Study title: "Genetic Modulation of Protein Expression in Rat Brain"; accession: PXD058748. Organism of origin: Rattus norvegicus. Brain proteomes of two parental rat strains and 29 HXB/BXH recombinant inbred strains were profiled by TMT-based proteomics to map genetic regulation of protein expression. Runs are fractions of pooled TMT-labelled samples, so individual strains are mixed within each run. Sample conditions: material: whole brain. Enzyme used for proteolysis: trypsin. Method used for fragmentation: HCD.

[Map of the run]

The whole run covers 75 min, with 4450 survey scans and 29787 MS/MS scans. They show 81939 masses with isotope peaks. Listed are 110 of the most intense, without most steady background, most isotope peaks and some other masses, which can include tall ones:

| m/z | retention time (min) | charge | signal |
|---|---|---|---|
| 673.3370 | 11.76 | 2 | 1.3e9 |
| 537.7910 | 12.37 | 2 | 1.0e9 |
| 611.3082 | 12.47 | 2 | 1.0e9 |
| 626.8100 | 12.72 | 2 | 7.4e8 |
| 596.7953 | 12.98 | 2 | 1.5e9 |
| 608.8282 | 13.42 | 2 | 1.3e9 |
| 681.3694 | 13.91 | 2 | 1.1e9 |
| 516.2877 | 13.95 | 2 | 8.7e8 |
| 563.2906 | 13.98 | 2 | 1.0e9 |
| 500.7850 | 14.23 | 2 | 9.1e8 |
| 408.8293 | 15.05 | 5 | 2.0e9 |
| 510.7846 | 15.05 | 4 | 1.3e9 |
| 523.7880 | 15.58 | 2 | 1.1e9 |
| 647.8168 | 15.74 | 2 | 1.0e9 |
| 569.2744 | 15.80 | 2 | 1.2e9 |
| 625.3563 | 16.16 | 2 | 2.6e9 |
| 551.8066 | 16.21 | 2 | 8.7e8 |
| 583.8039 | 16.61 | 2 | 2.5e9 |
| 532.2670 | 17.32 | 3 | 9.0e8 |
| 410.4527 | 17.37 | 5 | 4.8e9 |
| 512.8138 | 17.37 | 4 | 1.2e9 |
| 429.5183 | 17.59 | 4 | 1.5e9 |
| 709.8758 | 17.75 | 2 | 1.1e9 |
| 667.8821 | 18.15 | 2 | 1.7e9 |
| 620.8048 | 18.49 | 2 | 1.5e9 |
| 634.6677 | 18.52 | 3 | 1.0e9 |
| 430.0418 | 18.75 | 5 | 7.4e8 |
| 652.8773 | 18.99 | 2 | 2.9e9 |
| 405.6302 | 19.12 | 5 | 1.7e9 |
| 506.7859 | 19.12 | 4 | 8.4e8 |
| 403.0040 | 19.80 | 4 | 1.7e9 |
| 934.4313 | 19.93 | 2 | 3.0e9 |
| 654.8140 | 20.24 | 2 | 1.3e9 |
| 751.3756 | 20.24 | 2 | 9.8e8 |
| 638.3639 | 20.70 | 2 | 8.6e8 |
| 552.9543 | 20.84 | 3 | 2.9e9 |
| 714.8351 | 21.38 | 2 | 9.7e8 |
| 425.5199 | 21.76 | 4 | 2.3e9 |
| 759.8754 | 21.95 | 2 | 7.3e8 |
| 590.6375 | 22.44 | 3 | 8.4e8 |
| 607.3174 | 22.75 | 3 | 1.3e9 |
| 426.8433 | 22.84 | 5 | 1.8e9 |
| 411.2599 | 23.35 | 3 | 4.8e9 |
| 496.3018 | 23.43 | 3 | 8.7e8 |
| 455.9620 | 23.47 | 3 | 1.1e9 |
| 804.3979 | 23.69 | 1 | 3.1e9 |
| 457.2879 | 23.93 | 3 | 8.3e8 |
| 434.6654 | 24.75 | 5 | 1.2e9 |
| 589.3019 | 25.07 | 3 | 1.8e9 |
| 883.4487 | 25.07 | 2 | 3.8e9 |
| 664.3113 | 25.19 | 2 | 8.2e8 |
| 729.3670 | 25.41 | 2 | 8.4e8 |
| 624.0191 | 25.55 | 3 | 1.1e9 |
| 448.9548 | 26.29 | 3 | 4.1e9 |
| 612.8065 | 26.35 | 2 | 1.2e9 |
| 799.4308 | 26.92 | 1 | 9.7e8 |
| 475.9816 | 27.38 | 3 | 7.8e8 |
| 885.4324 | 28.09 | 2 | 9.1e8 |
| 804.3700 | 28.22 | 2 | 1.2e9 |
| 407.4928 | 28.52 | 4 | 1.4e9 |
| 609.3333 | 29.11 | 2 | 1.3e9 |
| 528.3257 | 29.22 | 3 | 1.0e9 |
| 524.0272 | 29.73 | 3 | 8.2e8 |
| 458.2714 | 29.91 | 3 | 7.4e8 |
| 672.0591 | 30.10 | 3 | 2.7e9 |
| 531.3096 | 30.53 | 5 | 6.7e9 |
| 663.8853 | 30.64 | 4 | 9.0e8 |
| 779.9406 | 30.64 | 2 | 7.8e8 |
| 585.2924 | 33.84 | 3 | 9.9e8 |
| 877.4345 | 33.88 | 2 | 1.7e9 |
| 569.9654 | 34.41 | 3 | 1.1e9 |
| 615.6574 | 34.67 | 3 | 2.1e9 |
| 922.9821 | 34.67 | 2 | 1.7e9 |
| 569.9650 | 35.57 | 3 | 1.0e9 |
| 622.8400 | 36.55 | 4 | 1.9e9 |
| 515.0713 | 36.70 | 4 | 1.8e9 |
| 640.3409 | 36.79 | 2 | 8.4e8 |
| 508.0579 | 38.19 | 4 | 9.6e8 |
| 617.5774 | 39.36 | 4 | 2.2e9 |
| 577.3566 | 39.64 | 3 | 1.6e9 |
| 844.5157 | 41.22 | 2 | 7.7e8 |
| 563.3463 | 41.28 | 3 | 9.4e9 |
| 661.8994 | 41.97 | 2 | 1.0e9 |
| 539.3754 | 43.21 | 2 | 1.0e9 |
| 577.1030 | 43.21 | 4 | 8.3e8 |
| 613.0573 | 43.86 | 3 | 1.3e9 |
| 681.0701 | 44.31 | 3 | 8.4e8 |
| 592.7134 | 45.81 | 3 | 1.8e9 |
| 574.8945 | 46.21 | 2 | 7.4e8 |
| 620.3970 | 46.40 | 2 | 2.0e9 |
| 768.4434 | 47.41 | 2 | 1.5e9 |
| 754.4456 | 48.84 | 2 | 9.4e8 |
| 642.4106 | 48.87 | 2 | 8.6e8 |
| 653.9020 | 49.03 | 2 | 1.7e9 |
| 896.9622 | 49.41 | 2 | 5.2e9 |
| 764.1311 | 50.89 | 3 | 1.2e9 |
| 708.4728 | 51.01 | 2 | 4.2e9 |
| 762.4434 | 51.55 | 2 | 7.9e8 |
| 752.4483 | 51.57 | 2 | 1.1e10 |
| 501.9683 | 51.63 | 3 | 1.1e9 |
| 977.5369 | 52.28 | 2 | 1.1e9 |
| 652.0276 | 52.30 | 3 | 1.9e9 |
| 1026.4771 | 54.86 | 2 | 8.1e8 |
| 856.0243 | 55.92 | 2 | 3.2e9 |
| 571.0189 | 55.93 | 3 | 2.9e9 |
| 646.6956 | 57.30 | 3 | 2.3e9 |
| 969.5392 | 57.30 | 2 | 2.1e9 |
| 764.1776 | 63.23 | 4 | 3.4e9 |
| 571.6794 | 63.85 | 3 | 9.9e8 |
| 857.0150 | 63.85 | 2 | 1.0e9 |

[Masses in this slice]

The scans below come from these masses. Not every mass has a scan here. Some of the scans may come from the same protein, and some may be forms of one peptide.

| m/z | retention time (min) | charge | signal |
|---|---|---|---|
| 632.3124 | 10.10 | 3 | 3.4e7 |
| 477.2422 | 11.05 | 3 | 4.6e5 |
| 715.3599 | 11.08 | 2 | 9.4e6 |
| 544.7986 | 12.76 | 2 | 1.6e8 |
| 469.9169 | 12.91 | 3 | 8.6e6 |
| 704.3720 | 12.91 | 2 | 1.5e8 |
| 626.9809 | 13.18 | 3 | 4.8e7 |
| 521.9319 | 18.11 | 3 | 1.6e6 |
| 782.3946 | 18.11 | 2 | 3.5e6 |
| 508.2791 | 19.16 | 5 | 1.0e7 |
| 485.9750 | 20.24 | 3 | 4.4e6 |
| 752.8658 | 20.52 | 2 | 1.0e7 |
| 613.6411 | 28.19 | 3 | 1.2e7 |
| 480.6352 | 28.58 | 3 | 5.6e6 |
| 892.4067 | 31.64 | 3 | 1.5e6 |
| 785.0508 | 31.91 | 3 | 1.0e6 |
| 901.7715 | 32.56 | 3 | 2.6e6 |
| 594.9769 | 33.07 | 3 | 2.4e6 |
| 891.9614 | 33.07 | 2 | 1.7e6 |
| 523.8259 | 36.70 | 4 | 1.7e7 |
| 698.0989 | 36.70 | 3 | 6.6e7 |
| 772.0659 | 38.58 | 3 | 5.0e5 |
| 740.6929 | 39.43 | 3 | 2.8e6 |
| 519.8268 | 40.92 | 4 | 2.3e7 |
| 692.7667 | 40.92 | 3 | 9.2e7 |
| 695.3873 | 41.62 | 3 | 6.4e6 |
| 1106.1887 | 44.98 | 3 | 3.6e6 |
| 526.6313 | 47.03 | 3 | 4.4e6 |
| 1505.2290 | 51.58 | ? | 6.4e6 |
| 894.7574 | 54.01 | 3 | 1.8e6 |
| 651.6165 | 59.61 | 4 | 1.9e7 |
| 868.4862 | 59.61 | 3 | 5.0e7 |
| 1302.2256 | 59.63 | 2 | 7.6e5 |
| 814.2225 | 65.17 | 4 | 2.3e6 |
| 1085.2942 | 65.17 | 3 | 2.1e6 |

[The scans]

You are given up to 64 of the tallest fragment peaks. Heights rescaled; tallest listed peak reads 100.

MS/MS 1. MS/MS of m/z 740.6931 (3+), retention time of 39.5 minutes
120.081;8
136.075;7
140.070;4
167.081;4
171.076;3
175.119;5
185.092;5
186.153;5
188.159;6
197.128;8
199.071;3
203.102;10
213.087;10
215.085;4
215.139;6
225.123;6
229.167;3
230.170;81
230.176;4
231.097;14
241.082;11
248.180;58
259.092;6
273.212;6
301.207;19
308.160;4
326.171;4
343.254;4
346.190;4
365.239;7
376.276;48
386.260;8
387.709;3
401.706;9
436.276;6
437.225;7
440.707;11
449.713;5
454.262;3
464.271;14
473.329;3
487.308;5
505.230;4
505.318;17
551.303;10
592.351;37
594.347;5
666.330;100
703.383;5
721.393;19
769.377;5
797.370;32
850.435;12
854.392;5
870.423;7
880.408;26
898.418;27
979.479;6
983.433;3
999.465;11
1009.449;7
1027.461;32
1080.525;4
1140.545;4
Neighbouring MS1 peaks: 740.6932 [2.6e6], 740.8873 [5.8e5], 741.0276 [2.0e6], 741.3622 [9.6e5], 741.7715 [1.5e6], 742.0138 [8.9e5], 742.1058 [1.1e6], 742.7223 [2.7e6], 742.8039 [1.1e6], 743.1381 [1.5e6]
Fragment annotation:
mz,ion
136.075,immonium Y
197.128,internal LT-H2O
203.102,internal TE-CO
213.087,internal TE-H2O
215.139,internal LT
230.170,tag ion
231.097,internal TE
241.082,internal EE-H2O
259.092,internal EE
273.212,a1
301.207,b1
376.276,y1
436.276,a2
464.271,b2
487.308,y2-H2O
505.318,y2
551.303,b3
592.351,y3
666.330,b4
703.383,y4-H2O
721.393,y4
769.377,a5
797.370,b5
850.435,y5
870.423,a6
880.408,b6-H2O
898.418,b6
979.479,y6
999.465,a7
1009.449,b7-H2O
1027.461,b7
1080.525,y7
1140.545,b8
Leading candidate: (+229.16)-AYSDMTELTEEESEK(+229.16)
How sure: 0.99
Protein: Regulator of microtubule dynamics protein 3 (Rmdn3, Q66H15)

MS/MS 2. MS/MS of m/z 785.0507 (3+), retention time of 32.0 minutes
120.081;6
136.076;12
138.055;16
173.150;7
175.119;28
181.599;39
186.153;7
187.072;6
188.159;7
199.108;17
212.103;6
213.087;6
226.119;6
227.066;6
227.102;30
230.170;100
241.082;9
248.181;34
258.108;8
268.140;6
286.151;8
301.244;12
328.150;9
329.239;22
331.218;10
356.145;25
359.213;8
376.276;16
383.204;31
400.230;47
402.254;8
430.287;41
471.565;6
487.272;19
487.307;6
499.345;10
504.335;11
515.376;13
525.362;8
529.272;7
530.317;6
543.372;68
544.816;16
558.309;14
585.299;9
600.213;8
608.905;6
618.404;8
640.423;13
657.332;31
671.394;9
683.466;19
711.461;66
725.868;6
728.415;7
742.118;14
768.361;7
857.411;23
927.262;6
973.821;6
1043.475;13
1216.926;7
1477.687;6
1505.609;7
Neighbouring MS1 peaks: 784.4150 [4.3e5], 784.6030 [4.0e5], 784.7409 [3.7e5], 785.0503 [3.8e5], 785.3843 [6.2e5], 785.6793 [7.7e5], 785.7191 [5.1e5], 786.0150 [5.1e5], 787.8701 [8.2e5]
Fragment annotation:
mz,ion
175.119,y1
187.072,internal GE
199.108,internal PE-CO
226.119,internal PQ
227.102,internal PE
230.170,tag ion
258.108,internal GEA
286.151,y2-NH3
301.244,a1
329.239,b1
356.145,internal PEE
383.204,y3-NH3
400.230,y3
430.287,b2
515.376,a3
525.362,b3-H2O
529.272,y4
543.372,b3
600.213,internal PEEED
640.423,b4
657.332,y6
683.466,a5
711.461,b5
768.361,y7-H2O
857.411,y8
1043.475,y10
Leading candidate: (+229.16)-VTLPAPEEEDGEAEGAEPQR
How sure: 0.99
Protein: Short transient receptor potential channel 3 (Trpc3, Q9JMI9)

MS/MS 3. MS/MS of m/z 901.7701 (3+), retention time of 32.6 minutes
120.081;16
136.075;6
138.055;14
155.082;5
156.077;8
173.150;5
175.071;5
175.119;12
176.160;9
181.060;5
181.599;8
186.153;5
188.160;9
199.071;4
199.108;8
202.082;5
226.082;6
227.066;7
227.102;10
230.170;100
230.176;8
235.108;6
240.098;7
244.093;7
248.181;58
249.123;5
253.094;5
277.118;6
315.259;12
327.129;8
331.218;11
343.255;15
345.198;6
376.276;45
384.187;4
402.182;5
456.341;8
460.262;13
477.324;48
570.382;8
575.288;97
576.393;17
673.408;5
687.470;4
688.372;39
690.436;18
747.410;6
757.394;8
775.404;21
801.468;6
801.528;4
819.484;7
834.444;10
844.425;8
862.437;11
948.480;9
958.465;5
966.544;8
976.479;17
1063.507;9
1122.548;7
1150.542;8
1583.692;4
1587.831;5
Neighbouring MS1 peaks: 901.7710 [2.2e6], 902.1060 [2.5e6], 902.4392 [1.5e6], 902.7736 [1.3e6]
Fragment annotation:
mz,ion
120.081,immonium F
175.071,internal SS
202.082,internal SN
230.170,tag ion
244.093,internal QD
249.123,internal FE-CO
277.118,internal FE
331.218,b1
376.276,y1
460.262,b2
477.324,y2
575.288,b3
576.393,y3
673.408,y4-NH3
688.372,b4
690.436,y4
747.410,a5
757.394,b5-H2O
775.404,b5
801.468,y5-H2O
819.484,y5
834.444,a6
844.425,b6-H2O
862.437,b6
948.480,a7
958.465,b7-H2O
966.544,y6
976.479,b7
1063.507,b8
1122.548,a9
1150.542,b9
Leading candidate: (+229.16)-TEDISSNSSQQDTDFENVTK(+229.16)
How sure: 0.99
Protein: Biorientation of chromosomes in cell division 1-like 1 (Bod1l1, M0RC54)

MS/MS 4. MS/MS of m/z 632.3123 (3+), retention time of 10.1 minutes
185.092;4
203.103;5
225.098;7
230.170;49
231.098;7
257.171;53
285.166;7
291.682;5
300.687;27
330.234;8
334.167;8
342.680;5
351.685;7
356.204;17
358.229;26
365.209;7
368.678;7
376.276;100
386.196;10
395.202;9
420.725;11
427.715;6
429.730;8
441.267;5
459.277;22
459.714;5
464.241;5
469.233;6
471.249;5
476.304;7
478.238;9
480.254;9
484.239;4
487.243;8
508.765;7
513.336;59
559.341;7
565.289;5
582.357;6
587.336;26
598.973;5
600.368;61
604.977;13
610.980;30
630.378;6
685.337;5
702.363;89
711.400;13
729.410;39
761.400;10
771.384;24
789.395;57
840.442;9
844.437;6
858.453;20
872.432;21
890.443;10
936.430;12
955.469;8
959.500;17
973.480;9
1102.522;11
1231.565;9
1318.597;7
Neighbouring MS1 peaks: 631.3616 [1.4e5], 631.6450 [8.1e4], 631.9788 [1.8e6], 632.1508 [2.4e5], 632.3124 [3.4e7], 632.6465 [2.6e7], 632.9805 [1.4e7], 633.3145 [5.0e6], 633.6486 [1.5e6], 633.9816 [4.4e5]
Fragment annotation:
mz,ion
203.103,internal TE-CO
225.098,internal SH
230.170,tag ion
231.098,internal TE
257.171,y2^2
291.682,y3-H2O^2
300.687,y3^2
330.234,a1
356.204,y4-H2O^2
358.229,b1
365.209,y4^2
376.276,y1
420.725,y5-H2O^2
429.730,y5^2
441.267,b2-H2O
459.277,b2
471.249,y6-H2O^2
480.254,y6^2
513.336,y2
559.341,a3
582.357,y3-H2O
587.336,b3
600.368,y3
610.980,prec-CH4SO^3
685.337,b4-NH3
702.363,b4
711.400,y4-H2O
729.410,y4
761.400,a5
771.384,b5-H2O
789.395,b5
840.442,y5-H2O
858.453,y5
872.432,b6-CH4SO
936.430,b6
959.500,y6
973.480,b7-CH4SO
1102.522,b8-CH4SO
1231.565,b9-CH4SO
1318.597,b10-CH4SO
Leading candidate: (+229.16)-QTQDSM(+15.99)TEESHK(+229.16)
How sure: 0.99
Protein: SPARC-like protein 1 (Sparcl1, P24054)

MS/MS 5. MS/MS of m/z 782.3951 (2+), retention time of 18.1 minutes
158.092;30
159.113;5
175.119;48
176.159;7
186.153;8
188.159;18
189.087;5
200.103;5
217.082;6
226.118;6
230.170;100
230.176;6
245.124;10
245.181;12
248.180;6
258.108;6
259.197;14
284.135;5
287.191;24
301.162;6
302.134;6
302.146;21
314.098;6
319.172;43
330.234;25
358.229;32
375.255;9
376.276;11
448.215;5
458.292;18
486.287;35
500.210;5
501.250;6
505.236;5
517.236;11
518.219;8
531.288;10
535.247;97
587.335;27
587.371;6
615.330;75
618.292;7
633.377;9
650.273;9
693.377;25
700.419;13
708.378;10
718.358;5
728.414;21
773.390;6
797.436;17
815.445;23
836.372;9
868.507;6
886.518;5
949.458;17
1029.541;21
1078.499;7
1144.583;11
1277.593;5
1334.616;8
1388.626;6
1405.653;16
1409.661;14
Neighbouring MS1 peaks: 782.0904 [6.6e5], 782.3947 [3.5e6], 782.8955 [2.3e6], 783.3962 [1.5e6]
Fragment annotation:
mz,ion
158.092,y1-NH3
175.119,y1
189.087,internal SE-CO
200.103,internal AQ
217.082,internal SE
230.170,tag ion
245.124,y2-NH3
258.108,internal QE
259.197,a1
287.191,b1
301.162,y3-H2O
302.134,internal SVD
302.146,y3-NH3
319.172,y3
330.234,a2
358.229,b2
448.215,y4
458.292,a3
486.287,b3
517.236,y5-H2O
518.219,y5-NH3
535.247,y5
587.335,a4
615.330,b4
650.273,y6
700.419,a5
728.414,b5
773.390,prec-H2O^2
797.436,b6-H2O
815.445,b6
836.372,y8
949.458,y9
1029.541,b8
1078.499,y10
1277.593,y12
Leading candidate: (+229.16)-GAQEISVDSEGSR
How sure: 0.99
Protein: Biorientation of chromosomes in cell division 1-like 1 (Bod1l1, M0RC54)

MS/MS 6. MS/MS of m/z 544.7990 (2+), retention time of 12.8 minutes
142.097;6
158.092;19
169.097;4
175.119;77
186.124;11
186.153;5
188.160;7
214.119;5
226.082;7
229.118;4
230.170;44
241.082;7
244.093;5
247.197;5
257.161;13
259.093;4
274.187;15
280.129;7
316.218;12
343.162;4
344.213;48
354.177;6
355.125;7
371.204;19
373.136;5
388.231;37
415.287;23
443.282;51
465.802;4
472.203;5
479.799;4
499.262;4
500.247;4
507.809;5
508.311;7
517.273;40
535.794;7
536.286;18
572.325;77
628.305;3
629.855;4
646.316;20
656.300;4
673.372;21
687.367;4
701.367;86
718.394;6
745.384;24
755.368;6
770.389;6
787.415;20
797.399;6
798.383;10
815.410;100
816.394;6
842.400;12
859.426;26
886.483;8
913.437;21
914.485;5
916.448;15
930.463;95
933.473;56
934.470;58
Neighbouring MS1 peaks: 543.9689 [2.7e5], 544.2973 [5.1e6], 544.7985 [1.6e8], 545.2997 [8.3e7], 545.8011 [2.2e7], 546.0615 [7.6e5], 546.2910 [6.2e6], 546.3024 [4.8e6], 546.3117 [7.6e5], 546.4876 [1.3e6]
Fragment annotation:
mz,ion
158.092,y1-NH3
175.119,y1
186.124,internal NV-CO
214.119,internal NV
226.082,internal EN-H2O
229.118,internal VE
230.170,tag ion
241.082,internal EE-H2O
244.093,internal EN
257.161,y2-NH3
259.093,internal EE
274.187,y2
316.218,a1
343.162,internal ENV
344.213,b1
355.125,internal EEN-H2O
371.204,y3-NH3
373.136,internal EEN
388.231,y3
415.287,a2
443.282,b2
472.203,internal VEEN
499.262,y4-H2O
500.247,y4-NH3
517.273,y4
535.794,prec-H2O^2
536.286,prec-NH3^2
572.325,b3
628.305,y5-H2O
646.316,y5
673.372,a4
701.367,b4
745.384,y6
787.415,a5
797.399,b5-H2O
798.383,b5-NH3
815.410,b5
886.483,a6
914.485,b6
Leading candidate: (+229.16)-NVEENVR
How sure: 0.99
Protein: Alpha-1-macroglobulin (A1m, Q63041)

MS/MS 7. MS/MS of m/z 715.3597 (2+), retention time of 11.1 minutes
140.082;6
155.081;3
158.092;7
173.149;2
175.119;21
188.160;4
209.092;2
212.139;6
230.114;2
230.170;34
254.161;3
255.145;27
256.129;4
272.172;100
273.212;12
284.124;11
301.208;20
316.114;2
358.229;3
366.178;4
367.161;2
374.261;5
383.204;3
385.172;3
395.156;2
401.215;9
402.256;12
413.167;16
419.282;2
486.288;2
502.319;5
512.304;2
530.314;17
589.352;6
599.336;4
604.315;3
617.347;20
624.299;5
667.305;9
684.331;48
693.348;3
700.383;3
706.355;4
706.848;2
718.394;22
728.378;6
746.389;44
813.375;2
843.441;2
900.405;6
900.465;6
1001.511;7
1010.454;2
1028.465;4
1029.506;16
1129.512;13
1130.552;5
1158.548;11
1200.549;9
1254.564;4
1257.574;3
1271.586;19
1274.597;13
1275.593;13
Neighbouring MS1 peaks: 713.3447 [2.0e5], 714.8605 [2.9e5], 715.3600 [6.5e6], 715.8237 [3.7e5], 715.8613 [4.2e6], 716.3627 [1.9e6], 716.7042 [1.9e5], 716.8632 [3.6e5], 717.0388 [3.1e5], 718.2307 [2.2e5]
Fragment annotation:
mz,ion
155.081,internal PG
158.092,y1-NH3
175.119,y1
230.114,internal TQ
230.170,tag ion
254.161,y2-H2O
255.145,y2-NH3
272.172,y2
273.212,a1
284.124,internal EPG
301.208,b1
316.114,internal GEE
374.261,a2
383.204,y3-H2O
401.215,y3
402.256,b2
413.167,internal EPGE
502.319,a3
512.304,b3-H2O
530.314,b3
589.352,a4
599.336,b4-H2O
617.347,b4
667.305,y6-NH3
684.331,y6
706.355,prec-H2O^2
706.848,prec-NH3^2
718.394,a5
728.378,b5-H2O
746.389,b5
813.375,y7
843.441,b6
900.405,y8
900.465,b7
1001.511,a8
1010.454,y9-H2O
1028.465,y9
1029.506,b8
1129.512,y10
1130.552,a9
1158.548,b9
Leading candidate: (+229.16)-ATQSEPGEEPR
How sure: 0.99
Protein: Protein phosphatase 1 regulatory subunit 1B (Ppp1r1b, Q6J4I0)

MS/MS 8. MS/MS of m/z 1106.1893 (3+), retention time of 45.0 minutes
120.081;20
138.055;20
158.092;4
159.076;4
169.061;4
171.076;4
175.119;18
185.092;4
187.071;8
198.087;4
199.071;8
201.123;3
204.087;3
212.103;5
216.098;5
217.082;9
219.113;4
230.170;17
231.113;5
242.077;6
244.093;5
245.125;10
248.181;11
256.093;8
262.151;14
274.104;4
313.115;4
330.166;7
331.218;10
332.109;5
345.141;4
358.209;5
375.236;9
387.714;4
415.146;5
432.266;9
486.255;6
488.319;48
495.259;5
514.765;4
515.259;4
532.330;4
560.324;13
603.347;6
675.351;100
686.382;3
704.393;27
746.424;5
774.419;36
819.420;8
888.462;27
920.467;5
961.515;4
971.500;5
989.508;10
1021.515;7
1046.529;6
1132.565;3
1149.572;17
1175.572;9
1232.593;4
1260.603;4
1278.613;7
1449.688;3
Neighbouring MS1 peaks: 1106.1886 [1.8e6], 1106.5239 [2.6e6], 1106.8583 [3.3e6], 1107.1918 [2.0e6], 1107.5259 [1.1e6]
Fragment annotation:
mz,ion
120.081,immonium F
158.092,y1-NH3
159.076,internal TG
169.061,internal GE-H2O
175.119,y1
187.071,internal GE
198.087,internal NT-H2O
199.071,internal SE-H2O
201.123,internal LS
216.098,internal NT
217.082,internal SE
219.113,internal FA
230.170,tag ion
244.093,internal QD
245.125,y2-NH3
256.093,internal EGS-H2O
262.151,y2
274.104,internal EGS
330.166,internal TDL
331.218,b1
332.109,internal DTD
345.141,internal TQD
358.209,y3-NH3
375.236,y3
432.266,b2
488.319,y4
532.330,a3
560.324,b3
603.347,y5
675.351,b4
686.382,y6-H2O
704.393,y6
746.424,a5
774.419,b5
819.420,y7
888.462,b6
920.467,y8
961.515,a7
971.500,b7-H2O
989.508,b7
1021.515,y9
1046.529,b8
1149.572,y11
1175.572,b9
1232.593,b10
1260.603,y12-H2O
1278.613,y12
Leading candidate: (+229.16)-TTQDVNTGEGSEFADSGIEGATTDTDLLSR
How sure: 0.99
Protein: TIAM Rac1 associated GEF 1 (Tiam1, A0ABK0LCY7)

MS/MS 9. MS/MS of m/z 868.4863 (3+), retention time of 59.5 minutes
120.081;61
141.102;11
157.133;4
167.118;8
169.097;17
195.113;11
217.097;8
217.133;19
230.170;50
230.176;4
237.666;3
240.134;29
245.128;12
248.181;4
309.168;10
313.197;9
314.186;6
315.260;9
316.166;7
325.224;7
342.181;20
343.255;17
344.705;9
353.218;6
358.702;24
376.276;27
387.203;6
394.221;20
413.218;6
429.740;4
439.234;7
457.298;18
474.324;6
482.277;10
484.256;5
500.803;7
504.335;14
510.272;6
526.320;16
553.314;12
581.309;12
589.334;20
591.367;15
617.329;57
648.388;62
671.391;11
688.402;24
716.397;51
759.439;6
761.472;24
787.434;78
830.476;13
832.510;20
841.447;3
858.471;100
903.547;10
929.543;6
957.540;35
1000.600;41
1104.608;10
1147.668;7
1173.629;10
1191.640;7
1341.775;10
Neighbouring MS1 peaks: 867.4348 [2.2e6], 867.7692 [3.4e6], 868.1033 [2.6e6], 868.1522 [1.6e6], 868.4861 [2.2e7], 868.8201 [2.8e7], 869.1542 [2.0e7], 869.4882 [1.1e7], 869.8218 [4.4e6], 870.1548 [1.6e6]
Fragment annotation:
mz,ion
120.081,immonium F
141.102,internal AP-CO
167.118,internal PP-CO
169.097,internal AP
195.113,internal PP
217.133,internal PF-CO
230.170,tag ion
240.134,internal PAA
245.128,internal PF
315.260,a1
316.166,internal FPA
342.181,internal PPF
343.255,b1
353.218,internal PAAI
376.276,y1
387.203,internal FPAA
413.218,internal APPF
439.234,internal PPFP
457.298,b2
484.256,internal PFPAA
500.803,y8^2
504.335,y2
510.272,internal PPFPA
581.309,internal PPFPAA
589.334,a3
591.367,y3
617.329,b3
648.388,y4
671.391,y11^2
688.402,a4
716.397,b4
759.439,a5
761.472,y5
787.434,b5
830.476,a6
832.510,y6
841.447,b6-NH3
858.471,b6
903.547,y7
929.543,a7
957.540,b7
1000.600,y8
1104.608,b8
1147.668,y9
1173.629,b9-H2O
1191.640,b9
1341.775,y11
Leading candidate: (+229.16)-INC(+57.02)VAAVFSAPPFPAAIGSQK(+229.16)
How sure: 0.99
Protein: Pleckstrin and Sec7 domain containing 3 (Psd3, A0A8I5Y8H6)

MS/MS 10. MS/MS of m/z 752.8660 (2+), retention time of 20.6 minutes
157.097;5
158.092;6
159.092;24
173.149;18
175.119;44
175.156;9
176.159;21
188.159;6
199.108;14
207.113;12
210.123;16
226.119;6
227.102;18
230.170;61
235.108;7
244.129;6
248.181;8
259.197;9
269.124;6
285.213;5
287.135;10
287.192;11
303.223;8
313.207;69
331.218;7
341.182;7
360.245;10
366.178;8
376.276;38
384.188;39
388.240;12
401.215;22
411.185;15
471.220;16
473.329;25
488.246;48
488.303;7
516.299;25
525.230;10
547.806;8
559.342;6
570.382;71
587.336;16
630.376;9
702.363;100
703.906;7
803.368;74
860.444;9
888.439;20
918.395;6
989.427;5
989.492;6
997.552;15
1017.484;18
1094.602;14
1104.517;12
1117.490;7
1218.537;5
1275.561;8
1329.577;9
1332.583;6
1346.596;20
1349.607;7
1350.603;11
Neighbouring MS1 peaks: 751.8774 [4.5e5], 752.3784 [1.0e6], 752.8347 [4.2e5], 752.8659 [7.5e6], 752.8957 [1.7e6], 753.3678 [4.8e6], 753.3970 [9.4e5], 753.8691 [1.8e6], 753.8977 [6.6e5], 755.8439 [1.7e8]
Fragment annotation:
mz,ion
158.092,y1-NH3
159.092,immonium W
175.119,y1
199.108,internal PE-CO
227.102,internal PE
230.170,tag ion
259.197,a1
287.135,y2-NH3
287.192,b1
360.245,a2
384.188,y3-NH3
388.240,b2
401.215,y3
471.220,y4-NH3
488.246,y4
488.303,a3
516.299,b3
559.342,a4
587.336,b4
702.363,b5
803.368,y6
860.444,a6
888.439,b6
918.395,y7
989.427,y8
989.492,a7
1017.484,b7
1104.517,b8
1117.490,y9
1218.537,y10
Leading candidate: (+229.16)-GTQADWESPER
How sure: 0.99
Protein: Voltage-dependent R-type calcium channel subunit alpha-1E (Cacna1e, Q07652)

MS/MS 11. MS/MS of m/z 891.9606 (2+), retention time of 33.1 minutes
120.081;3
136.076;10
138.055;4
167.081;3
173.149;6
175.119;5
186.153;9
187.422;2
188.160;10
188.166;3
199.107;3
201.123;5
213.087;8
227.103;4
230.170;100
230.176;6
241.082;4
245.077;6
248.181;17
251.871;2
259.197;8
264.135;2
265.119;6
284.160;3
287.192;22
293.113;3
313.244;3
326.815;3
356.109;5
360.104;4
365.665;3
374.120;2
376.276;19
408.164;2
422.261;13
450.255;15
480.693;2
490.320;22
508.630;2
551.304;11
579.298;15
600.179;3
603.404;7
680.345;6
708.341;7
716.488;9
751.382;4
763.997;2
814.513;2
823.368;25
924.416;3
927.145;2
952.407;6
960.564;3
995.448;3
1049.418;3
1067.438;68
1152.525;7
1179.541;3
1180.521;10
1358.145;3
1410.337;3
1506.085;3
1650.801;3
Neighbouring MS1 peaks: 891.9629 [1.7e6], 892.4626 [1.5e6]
Fragment annotation:
mz,ion
136.076,immonium Y
230.170,tag ion
245.077,internal ED
259.197,a1
265.119,internal YE-CO
287.192,b1
293.113,internal YE
356.109,internal EED-H2O
360.104,internal DED
374.120,internal EED
376.276,y1
422.261,a2
450.255,b2
490.320,y2
551.304,a3
579.298,b3
603.404,y3
680.345,a4
708.341,b4
716.488,y4
823.368,b5
924.416,a6
952.407,b6
960.564,y6
1049.418,b7-H2O
1067.438,b7
1152.525,a8
1180.521,b8
Leading candidate: (+229.16)-GYEEDEDIINK(+229.16)
How sure: 0.99
Protein: Torsin-1A (Tor1a, Q68G38)

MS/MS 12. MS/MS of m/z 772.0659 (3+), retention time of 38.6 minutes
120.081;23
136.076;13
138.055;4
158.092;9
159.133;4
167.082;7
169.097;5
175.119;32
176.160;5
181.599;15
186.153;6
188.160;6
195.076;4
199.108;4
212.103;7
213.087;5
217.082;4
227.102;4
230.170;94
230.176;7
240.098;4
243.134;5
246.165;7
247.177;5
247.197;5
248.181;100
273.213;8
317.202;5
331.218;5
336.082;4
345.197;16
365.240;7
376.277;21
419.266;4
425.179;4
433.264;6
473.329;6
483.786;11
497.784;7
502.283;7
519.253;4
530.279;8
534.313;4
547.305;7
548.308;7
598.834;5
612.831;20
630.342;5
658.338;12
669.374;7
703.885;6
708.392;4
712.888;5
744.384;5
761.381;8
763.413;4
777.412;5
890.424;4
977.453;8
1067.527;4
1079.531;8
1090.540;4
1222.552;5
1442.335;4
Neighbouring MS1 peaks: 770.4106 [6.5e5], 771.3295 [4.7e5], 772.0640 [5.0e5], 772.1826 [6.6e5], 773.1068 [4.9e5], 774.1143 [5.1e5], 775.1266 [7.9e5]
Fragment annotation:
mz,ion
136.076,immonium Y
158.092,y1-NH3
175.119,y1
230.170,tag ion
317.202,a1
345.197,b1
433.264,b3^2
497.784,b4^2
519.253,y4
548.308,b5^2
612.831,b6^2
669.374,b7^2
703.885,b8-H2O^2
712.888,b8^2
761.381,y6
777.412,b9^2
890.424,y7
977.453,y8
1090.540,y9
Leading candidate: (+229.16)-DK(+229.16)YETELSELEQSER
How sure: 0.99
Protein: 5-azacytidine induced gene 1 (Predicted), isoform CRA_a (Cep131, A6HLA8)

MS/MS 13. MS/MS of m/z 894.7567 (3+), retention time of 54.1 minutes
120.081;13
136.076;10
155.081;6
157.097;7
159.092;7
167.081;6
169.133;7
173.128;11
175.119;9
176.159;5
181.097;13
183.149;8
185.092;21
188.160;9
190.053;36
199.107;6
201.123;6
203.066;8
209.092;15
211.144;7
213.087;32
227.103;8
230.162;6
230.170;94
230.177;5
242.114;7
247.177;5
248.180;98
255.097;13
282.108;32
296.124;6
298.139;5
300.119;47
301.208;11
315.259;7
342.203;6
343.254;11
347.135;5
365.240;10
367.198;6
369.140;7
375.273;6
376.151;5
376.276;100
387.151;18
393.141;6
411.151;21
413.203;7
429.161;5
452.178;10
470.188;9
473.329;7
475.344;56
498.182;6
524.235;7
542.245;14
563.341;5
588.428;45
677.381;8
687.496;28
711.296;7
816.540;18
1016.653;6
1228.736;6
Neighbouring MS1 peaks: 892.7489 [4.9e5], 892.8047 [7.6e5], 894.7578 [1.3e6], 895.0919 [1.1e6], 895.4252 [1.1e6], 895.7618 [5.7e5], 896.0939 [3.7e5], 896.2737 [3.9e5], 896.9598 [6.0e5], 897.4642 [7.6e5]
Fragment annotation:
mz,ion
190.053,b1
230.170,tag ion
255.097,b2-CH4SO
282.108,internal PSD-H2O
300.119,internal PSD
342.203,internal LEV
376.276,y1
387.151,internal PSDS
413.203,internal PDSL
429.161,internal EPSD
475.344,y2
542.245,internal PDSLE
588.428,y3
687.496,y4
816.540,y5
1016.653,y7
1228.736,y9
Leading candidate: (+42.01)-M(+15.99)EPSDSTSTAMEEPDSLEVLVK(+229.16)
How sure: 0.85
Runners-up: (+42.01)-MEPSDSTSTAM(+15.99)EEPDSLEVLVK(+229.16) - 0.05
The doubt is over which residue is modified.
Protein: Large proline-rich protein BAG6 (Bag6, Q6MG49)

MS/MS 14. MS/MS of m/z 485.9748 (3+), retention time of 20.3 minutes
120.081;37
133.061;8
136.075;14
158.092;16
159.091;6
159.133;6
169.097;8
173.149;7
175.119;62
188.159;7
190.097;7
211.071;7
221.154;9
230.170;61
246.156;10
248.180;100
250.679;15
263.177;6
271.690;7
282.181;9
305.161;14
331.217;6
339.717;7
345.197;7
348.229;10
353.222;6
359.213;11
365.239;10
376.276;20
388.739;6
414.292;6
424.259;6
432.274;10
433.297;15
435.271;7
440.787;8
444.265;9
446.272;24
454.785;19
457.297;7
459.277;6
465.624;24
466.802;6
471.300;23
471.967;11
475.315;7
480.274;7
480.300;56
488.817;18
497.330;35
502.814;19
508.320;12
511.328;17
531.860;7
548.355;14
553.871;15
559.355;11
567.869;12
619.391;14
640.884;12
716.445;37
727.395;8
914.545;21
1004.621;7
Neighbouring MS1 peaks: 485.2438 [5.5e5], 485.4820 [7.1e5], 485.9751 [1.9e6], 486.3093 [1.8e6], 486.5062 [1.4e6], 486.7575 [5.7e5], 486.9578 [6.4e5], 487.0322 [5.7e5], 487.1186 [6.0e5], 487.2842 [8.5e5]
Fragment annotation:
mz,ion
120.081,immonium F
158.092,y1-NH3
175.119,y1
230.170,tag ion
263.177,b2-NH3^2
271.690,b2^2
282.181,internal PAL
305.161,y2-NH3
435.271,y3
446.272,b6-NH3^2
454.785,b6^2
480.300,prec-NH3^3
502.814,b7-NH3^2
511.328,b7^2
548.355,y4
559.355,b8-NH3^2
567.869,b8^2
619.391,y5
716.445,y6
914.545,y8
1004.621,b7-NH3
Leading candidate: (+229.16)-RRPTPALLFR
How sure: 0.99
Protein: Protein phosphatase 1 regulatory subunit 1B (Ppp1r1b, Q6J4I0)

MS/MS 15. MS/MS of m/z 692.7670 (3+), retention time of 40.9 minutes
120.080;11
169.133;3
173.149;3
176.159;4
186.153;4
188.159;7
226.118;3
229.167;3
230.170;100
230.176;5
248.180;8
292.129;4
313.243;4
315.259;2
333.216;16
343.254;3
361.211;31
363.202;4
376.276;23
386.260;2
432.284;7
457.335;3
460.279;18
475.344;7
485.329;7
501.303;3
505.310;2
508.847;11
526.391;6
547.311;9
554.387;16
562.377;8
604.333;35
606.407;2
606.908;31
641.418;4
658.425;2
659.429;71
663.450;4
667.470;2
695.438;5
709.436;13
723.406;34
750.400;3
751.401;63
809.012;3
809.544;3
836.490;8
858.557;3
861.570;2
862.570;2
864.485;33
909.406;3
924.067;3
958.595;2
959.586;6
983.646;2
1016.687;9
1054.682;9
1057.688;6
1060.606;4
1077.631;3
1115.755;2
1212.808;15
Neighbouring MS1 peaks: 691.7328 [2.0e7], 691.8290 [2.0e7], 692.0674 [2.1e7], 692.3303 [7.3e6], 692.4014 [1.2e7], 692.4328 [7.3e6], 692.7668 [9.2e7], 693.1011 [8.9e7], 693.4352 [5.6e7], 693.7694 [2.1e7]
Fragment annotation:
mz,ion
120.080,immonium F
230.170,tag ion
292.129,internal SGF
333.216,a1
361.211,b1
376.276,y1
432.284,a2
457.335,y2-H2O
460.279,b2
475.344,y2
508.847,y5^2
547.311,b3
554.387,internal PVK(+229.16)
562.377,y3
604.333,b4
606.908,y7^2
641.418,y4-H2O
659.429,y4
663.450,y8^2
667.470,internal IPVK(+229.16)
709.436,b9^2
723.406,a5
751.401,b5
809.012,y11^2
836.490,a6
864.485,b6
1016.687,y5
1060.606,b8
1115.755,y6
1212.808,y7
Leading candidate: (+229.16)-MVSGFIPVK(+229.16)PSVK(+229.16)
How sure: 0.99
Protein: Alpha-1-macroglobulin (A1m, Q63041)

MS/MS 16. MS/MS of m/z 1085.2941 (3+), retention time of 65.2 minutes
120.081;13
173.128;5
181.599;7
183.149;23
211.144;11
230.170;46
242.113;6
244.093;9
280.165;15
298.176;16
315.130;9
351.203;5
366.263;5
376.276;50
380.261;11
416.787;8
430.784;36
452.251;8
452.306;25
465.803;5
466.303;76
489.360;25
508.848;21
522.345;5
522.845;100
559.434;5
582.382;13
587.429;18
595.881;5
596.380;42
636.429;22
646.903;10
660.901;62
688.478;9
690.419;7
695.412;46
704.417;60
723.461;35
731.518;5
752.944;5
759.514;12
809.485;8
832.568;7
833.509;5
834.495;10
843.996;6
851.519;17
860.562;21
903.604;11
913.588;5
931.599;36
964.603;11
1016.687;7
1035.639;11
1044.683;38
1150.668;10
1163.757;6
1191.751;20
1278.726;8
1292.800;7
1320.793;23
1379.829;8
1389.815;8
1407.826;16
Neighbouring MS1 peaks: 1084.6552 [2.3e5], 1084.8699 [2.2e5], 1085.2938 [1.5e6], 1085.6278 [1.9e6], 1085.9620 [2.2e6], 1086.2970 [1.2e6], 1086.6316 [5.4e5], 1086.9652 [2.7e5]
Fragment annotation:
mz,ion
120.081,immonium F
183.149,internal PL-CO
211.144,internal PL
230.170,tag ion
244.093,internal QD
280.165,internal SPL-H2O
298.176,internal SPL
315.130,internal QDA
376.276,y1
380.261,b3^2
430.784,b4^2
466.303,b5^2
489.360,y2
522.845,b6^2
559.434,a1
587.429,b1
596.380,b7^2
636.429,y3
660.901,b8^2
688.478,b2
695.412,b9-H2O^2
704.417,b9^2
723.461,y4
731.518,a3
752.944,b10^2
759.514,b3
809.485,b11^2
832.568,a4
833.509,y5-H2O
834.495,y5-NH3
843.996,b12-H2O^2
851.519,y5
860.562,b4
903.604,a5
913.588,b5-H2O
931.599,b5
964.603,y6
1016.687,a6
1035.639,y7
1044.683,b6
1150.668,y8
1163.757,a7
1191.751,b7
1278.726,y9
1292.800,a8
1320.793,b8
1379.829,a9
1389.815,b9-H2O
1407.826,b9
Leading candidate: (+229.16)-K(+229.16)TATALFESPLSATVQDALQSFLK(+229.16)
How sure: 0.99
Protein: Regulator of microtubule dynamics protein 3 (Rmdn3, Q66H15)

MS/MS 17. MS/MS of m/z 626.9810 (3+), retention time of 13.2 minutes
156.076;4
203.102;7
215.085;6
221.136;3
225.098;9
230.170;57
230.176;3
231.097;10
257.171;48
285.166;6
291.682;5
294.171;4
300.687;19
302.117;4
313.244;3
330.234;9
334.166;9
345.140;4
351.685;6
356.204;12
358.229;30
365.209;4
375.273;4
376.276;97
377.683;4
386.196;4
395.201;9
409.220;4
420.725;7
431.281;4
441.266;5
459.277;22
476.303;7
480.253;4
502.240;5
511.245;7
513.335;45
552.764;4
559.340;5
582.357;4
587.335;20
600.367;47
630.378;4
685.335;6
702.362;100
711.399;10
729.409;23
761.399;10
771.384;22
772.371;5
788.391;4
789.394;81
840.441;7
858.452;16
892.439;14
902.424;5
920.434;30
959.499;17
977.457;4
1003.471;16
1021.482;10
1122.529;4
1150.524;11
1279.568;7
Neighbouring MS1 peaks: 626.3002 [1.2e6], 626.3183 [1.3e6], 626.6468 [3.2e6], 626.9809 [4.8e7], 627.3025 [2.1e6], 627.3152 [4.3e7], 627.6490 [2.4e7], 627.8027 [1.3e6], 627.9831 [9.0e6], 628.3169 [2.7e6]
Compared with scan 4, this peptide measures about 15.99 Da lighter. The peaks in common include that scan's y2^2, y3, y3^2, y4, y4^2, y5, y6 and y6^2. Shifted by that mass: that scan's b6 to 920.434.
Fragment annotation:
mz,ion
203.102,internal TE-CO
225.098,internal SH
230.170,tag ion
231.097,internal TE
257.171,y2^2
291.682,y3-H2O^2
300.687,y3^2
330.234,a1
345.140,internal TQD
356.204,y4-H2O^2
358.229,b1
365.209,y4^2
376.276,y1
420.725,y5-H2O^2
431.281,a2
441.266,b2-H2O
459.277,b2
480.253,y6^2
513.335,y2
559.340,a3
582.357,y3-H2O
587.335,b3
600.367,y3
685.335,b4-NH3
702.362,b4
711.399,y4-H2O
729.409,y4
761.399,a5
771.384,b5-H2O
772.371,b5-NH3
789.394,b5
840.441,y5-H2O
858.452,y5
892.439,a6
902.424,b6-H2O
920.434,b6
959.499,y6
1003.471,b7-H2O
1021.482,b7
1122.529,a8
1150.524,b8
1279.568,b9
Leading candidate: (+229.16)-QTQDSMTEESHK(+229.16)
How sure: 0.99
Protein: SPARC-like protein 1 (Sparcl1, P24054)

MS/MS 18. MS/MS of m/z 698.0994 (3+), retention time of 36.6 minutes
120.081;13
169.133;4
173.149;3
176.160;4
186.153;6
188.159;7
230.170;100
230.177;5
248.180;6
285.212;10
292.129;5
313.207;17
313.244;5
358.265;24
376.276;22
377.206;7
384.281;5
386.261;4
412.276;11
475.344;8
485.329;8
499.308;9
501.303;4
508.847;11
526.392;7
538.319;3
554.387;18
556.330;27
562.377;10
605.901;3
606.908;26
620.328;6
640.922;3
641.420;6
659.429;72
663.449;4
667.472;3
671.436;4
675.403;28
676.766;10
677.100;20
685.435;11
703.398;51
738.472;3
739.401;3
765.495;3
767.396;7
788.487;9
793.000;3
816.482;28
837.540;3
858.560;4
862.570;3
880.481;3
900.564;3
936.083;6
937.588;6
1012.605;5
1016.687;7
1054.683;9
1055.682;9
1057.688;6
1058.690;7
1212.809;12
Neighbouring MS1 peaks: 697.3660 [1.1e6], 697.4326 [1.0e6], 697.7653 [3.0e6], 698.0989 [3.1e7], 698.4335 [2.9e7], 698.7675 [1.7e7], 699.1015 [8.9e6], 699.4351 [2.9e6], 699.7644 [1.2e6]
Relative to scan 15, this peptide measures about 16.00 Da heavier. Recurring here: that scan's y2, y3, y4, y5, y5^2, y7, y7^2 and y8^2. Shifted by that mass: that scan's b1 to 377.206, b4 to 620.328, b5 to 767.396, b6 to 880.481.
Fragment annotation:
mz,ion
120.081,immonium F
230.170,tag ion
292.129,internal SGF
358.265,y1-H2O
376.276,y1
377.206,b1
412.276,b2-CH4SO
475.344,y2
499.308,b3-CH4SO
508.847,y5^2
554.387,internal PVK(+229.16)
556.330,b4-CH4SO
562.377,y3
606.908,y7^2
620.328,b4
641.420,y4-H2O
659.429,y4
663.449,y8^2
667.472,internal IPVK(+229.16)
676.766,prec-CH4SO^3
677.100,prec-CH4SO^3 13C
703.398,b5-CH4SO
738.472,internal PVK(+229.16)PS
739.401,a5
765.495,y10^2
767.396,b5
816.482,b6-CH4SO
837.540,internal PVK(+229.16)PSV
880.481,b6
1012.605,b8-CH4SO
1016.687,y5
1212.809,y7
Leading candidate: (+229.16)-M(+15.99)VSGFIPVK(+229.16)PSVK(+229.16)
How sure: 0.99
Protein: Alpha-1-macroglobulin (A1m, Q63041)

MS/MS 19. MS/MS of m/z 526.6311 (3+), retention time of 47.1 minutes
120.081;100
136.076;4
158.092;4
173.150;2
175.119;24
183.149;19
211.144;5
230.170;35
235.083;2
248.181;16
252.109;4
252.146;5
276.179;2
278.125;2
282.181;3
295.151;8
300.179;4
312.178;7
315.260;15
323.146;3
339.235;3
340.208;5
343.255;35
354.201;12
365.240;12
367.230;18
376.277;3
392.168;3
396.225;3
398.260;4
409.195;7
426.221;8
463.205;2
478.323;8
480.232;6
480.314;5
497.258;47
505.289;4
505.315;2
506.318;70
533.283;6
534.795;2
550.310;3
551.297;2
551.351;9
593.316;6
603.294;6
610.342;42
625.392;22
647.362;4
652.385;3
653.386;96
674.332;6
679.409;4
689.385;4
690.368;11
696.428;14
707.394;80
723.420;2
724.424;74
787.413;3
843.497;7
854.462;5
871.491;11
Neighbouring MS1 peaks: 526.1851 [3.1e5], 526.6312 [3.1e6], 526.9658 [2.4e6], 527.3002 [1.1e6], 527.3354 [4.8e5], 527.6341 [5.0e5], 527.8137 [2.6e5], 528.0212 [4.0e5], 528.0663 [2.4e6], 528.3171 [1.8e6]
Fragment annotation:
mz,ion
120.081,immonium F
136.076,immonium Y
158.092,y1-NH3
175.119,y1
183.149,internal PL-CO
211.144,internal PL
230.170,tag ion
252.109,internal NH
282.181,internal PLA
295.151,y2-NH3
312.178,y2
315.260,a1
323.146,internal ANH
343.255,b1
354.201,y6^2
396.225,internal PLAN
409.195,y3-NH3
426.221,y3
478.323,a2
480.232,y4-NH3
497.258,y4
506.318,b2
533.283,internal PLANH
593.316,y5-NH3
610.342,y5
625.392,a3
653.386,b3
690.368,y6-NH3
696.428,a4
707.394,y6
724.424,b4
843.497,a5
854.462,y7
871.491,b5
Leading candidate: (+229.16)-IYFAFPLANHR
How sure: 0.99
Protein: GPI inositol-deacylase (Pgap1, Q765A7)

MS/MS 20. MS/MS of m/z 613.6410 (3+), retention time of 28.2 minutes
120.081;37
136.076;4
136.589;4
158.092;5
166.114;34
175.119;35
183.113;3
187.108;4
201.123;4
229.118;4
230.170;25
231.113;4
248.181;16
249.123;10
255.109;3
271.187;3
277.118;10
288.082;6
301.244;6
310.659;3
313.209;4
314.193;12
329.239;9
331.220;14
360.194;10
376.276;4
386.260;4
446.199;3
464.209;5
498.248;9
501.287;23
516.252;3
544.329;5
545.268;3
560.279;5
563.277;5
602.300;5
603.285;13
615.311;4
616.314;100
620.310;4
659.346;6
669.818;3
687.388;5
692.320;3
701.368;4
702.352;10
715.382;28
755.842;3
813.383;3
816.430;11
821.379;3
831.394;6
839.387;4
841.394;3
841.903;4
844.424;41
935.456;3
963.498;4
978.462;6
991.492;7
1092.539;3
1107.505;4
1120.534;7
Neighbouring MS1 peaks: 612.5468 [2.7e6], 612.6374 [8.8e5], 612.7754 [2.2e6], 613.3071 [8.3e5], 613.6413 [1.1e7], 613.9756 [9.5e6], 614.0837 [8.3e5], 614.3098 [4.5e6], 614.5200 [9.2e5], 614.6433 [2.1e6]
Fragment annotation:
mz,ion
120.081,immonium F
158.092,y1-NH3
166.114,y2^2
175.119,y1
187.108,internal VS
201.123,internal VE-CO
229.118,internal VE
230.170,tag ion
249.123,internal EF-CO
277.118,internal EF
288.082,internal GDD
301.244,a1
310.659,y5^2
313.209,y2-H2O
314.193,y2-NH3
329.239,b1
331.220,y2
360.194,y6^2
386.260,b2
446.199,internal SSDR
498.248,y8^2
501.287,b3
516.252,y4-NH3
602.300,y5-H2O
603.285,y5-NH3
616.314,b4
620.310,y5
669.818,y11^2
687.388,a5
701.368,y6-H2O
702.352,y6-NH3
715.382,b5
755.842,y13^2
816.430,a6
831.394,y7-NH3
844.424,b6
963.498,a7
978.462,y8-NH3
991.492,b7
1092.539,a8
1107.505,y9-NH3
1120.534,b8
Leading candidate: (+229.16)-VGDDVEFEVSSDRR
How sure: 0.99
Protein: Cold shock domain-containing protein E1 (Csde1, P18395)

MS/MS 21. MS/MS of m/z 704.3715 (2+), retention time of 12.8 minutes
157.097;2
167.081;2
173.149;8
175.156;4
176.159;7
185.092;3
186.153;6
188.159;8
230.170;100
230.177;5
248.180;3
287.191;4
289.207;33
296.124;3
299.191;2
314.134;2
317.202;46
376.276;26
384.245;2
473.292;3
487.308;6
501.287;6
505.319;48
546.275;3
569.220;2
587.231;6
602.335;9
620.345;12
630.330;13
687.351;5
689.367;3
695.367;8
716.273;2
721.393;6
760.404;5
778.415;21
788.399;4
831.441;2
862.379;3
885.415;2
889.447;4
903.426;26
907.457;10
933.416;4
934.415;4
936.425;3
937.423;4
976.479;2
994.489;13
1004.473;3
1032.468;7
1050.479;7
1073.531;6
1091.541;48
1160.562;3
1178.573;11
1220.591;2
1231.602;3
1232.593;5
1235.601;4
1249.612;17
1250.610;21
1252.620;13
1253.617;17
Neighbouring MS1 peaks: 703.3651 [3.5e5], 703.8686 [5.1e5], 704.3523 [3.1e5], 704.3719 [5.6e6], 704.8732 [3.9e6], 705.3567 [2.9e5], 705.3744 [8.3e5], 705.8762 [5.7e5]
Fragment annotation:
mz,ion
157.097,internal PS-CO
167.081,internal PS-H2O
185.092,internal PS
230.170,tag ion
289.207,a1
296.124,internal PSE-H2O
314.134,internal PSE
317.202,b1
376.276,y1
473.292,a3
487.308,y2-H2O
501.287,b3
505.319,y2
546.275,y8^2
587.231,internal PSEGTD
602.335,y3-H2O
620.345,y3
630.330,b4
687.351,b5
695.367,prec-H2O^2
721.393,y4
760.404,y5-H2O
778.415,y5
788.399,b6
885.415,b7-H2O
889.447,y6-H2O
903.426,b7
907.457,y6
976.479,y7-H2O
994.489,y7
1004.473,a8
1032.468,b8
1073.531,y8-H2O
1091.541,y8
Leading candidate: (+229.16)-SPSEGTDEK(+229.16)
How sure: 0.99
Protein: Pleckstrin and Sec7 domain containing 3 (Psd3, A0A8I5Y8H6)

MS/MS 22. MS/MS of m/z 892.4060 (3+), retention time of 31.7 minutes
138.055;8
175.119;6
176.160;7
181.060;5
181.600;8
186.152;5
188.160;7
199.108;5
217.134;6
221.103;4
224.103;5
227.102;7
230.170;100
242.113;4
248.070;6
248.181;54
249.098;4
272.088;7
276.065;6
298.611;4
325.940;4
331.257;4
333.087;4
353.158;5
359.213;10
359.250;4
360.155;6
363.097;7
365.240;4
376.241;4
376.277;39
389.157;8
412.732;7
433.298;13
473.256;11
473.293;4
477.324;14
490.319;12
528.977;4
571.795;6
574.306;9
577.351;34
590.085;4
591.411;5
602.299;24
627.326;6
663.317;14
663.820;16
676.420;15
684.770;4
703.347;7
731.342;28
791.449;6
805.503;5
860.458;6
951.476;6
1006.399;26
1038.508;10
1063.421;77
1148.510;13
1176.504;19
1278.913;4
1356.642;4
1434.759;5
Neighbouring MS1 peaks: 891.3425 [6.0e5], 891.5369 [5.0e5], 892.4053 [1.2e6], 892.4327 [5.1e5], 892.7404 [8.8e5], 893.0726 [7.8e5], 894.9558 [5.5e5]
Fragment annotation:
mz,ion
230.170,tag ion
248.070,internal SC(+57.02)
276.065,internal C(+57.02)D
333.087,internal C(+57.02)DG
359.213,b1
359.250,y1-NH3
363.097,internal SC(+57.02)D
376.277,y1
473.256,b2
473.293,y2-NH3
490.319,y2
574.306,a3
577.351,y3
602.299,b3
676.420,y4
703.347,a4
731.342,b4
791.449,y5
951.476,y6
1006.399,b6
1038.508,y7
1063.421,b7
1148.510,a8
1176.504,b8
Leading candidate: (+229.16)-ENEEC(+57.02)DGLMASTASC(+57.02)DVSNK(+229.16)
How sure: 0.99
Protein: Biorientation of chromosomes in cell division 1-like 1 (Bod1l1, M0RC54)

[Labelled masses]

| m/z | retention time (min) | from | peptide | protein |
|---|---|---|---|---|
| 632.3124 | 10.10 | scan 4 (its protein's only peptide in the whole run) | (+229.16)-QTQDSM(+15.99)TEESHK(+229.16) | Sparcl1 (rests on one peptide) |
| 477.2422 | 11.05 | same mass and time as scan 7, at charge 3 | (+229.16)-ATQSEPGEEPR | Ppp1r1b |
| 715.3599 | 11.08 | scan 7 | (+229.16)-ATQSEPGEEPR | Ppp1r1b |
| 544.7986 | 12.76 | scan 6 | (+229.16)-NVEENVR | A1m |
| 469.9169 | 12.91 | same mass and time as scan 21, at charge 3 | (+229.16)-SPSEGTDEK(+229.16) | Psd3 |
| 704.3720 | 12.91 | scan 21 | (+229.16)-SPSEGTDEK(+229.16) | Psd3 |
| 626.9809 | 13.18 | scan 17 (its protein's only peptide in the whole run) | (+229.16)-QTQDSMTEESHK(+229.16) | Sparcl1 (rests on one peptide) |
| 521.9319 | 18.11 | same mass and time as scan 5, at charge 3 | (+229.16)-GAQEISVDSEGSR | Bod1l1 |
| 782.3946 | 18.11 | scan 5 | (+229.16)-GAQEISVDSEGSR | Bod1l1 |
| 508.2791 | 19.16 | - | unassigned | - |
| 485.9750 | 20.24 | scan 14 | (+229.16)-RRPTPALLFR | Ppp1r1b |
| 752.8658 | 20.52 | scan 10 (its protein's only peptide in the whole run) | (+229.16)-GTQADWESPER | Cacna1e (rests on one peptide) |
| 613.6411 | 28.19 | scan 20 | (+229.16)-VGDDVEFEVSSDRR | Csde1 |
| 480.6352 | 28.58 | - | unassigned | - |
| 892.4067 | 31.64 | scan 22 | (+229.16)-ENEEC(+57.02)DGLMASTASC(+57.02)DVSNK(+229.16) | Bod1l1 |
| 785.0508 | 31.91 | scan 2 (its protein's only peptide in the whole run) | (+229.16)-VTLPAPEEEDGEAEGAEPQR | Trpc3 (rests on one peptide) |
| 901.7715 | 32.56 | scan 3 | (+229.16)-TEDISSNSSQQDTDFENVTK(+229.16) | Bod1l1 |
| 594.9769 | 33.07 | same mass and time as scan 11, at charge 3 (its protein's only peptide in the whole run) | (+229.16)-GYEEDEDIINK(+229.16) | Tor1a (rests on one peptide) |
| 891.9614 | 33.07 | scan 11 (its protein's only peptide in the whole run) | (+229.16)-GYEEDEDIINK(+229.16) | Tor1a (rests on one peptide) |
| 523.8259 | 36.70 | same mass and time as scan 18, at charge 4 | (+229.16)-M(+15.99)VSGFIPVK(+229.16)PSVK(+229.16) | A1m |
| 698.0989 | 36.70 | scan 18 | (+229.16)-M(+15.99)VSGFIPVK(+229.16)PSVK(+229.16) | A1m |
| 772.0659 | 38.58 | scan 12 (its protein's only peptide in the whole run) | (+229.16)-DK(+229.16)YETELSELEQSER | Cep131 (rests on one peptide) |
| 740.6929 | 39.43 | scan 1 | (+229.16)-AYSDMTELTEEESEK(+229.16) | Rmdn3 |
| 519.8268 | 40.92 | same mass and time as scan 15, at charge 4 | (+229.16)-MVSGFIPVK(+229.16)PSVK(+229.16) | A1m |
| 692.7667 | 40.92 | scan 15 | (+229.16)-MVSGFIPVK(+229.16)PSVK(+229.16) | A1m |
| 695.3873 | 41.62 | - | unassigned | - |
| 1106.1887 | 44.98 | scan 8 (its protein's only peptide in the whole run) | (+229.16)-TTQDVNTGEGSEFADSGIEGATTDTDLLSR | Tiam1 (rests on one peptide) |
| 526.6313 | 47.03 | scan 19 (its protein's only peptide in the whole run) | (+229.16)-IYFAFPLANHR | Pgap1 (rests on one peptide) |
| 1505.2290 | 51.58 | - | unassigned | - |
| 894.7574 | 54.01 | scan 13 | (+42.01)-M(+15.99)EPSDSTSTAMEEPDSLEVLVK(+229.16) (site uncertain) | Bag6 |
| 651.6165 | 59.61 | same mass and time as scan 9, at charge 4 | (+229.16)-INC(+57.02)VAAVFSAPPFPAAIGSQK(+229.16) | Psd3 |
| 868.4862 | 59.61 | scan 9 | (+229.16)-INC(+57.02)VAAVFSAPPFPAAIGSQK(+229.16) | Psd3 |
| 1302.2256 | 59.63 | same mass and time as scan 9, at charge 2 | (+229.16)-INC(+57.02)VAAVFSAPPFPAAIGSQK(+229.16) | Psd3 |
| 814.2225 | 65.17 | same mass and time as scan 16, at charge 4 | (+229.16)-K(+229.16)TATALFESPLSATVQDALQSFLK(+229.16) | Rmdn3 |
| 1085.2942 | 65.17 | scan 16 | (+229.16)-K(+229.16)TATALFESPLSATVQDALQSFLK(+229.16) | Rmdn3 |

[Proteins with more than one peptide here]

- Scans 1 and 16: 2 peptides of Regulator of microtubule dynamics protein 3 (Rmdn3, Q66H15). These scans cover residues 284-298 and 386-409 of its 471 residues.
- Scans 3, 5 and 22: 3 peptides of Biorientation of chromosomes in cell division 1-like 1 (Bod1l1, M0RC54). These scans cover residues 1130-1149, 1222-1234 and 2011-2030 of its 3039 residues.
- Scans 6, 15 and 18: 2 peptides of Alpha-1-macroglobulin (A1m, Q63041). These scans cover residues 1202-1208 and 1409-1421 of its 1500 residues.
- Scans 7 and 14: 2 peptides of Protein phosphatase 1 regulatory subunit 1B (Ppp1r1b, Q6J4I0). These scans cover residues 31-40 and 186-196 of its 205 residues.
- Scans 9 and 21: 2 peptides of Pleckstrin and Sec7 domain containing 3 (Psd3, A0A8I5Y8H6). These scans cover residues 996-1004 and 1141-1161 of its 1296 residues.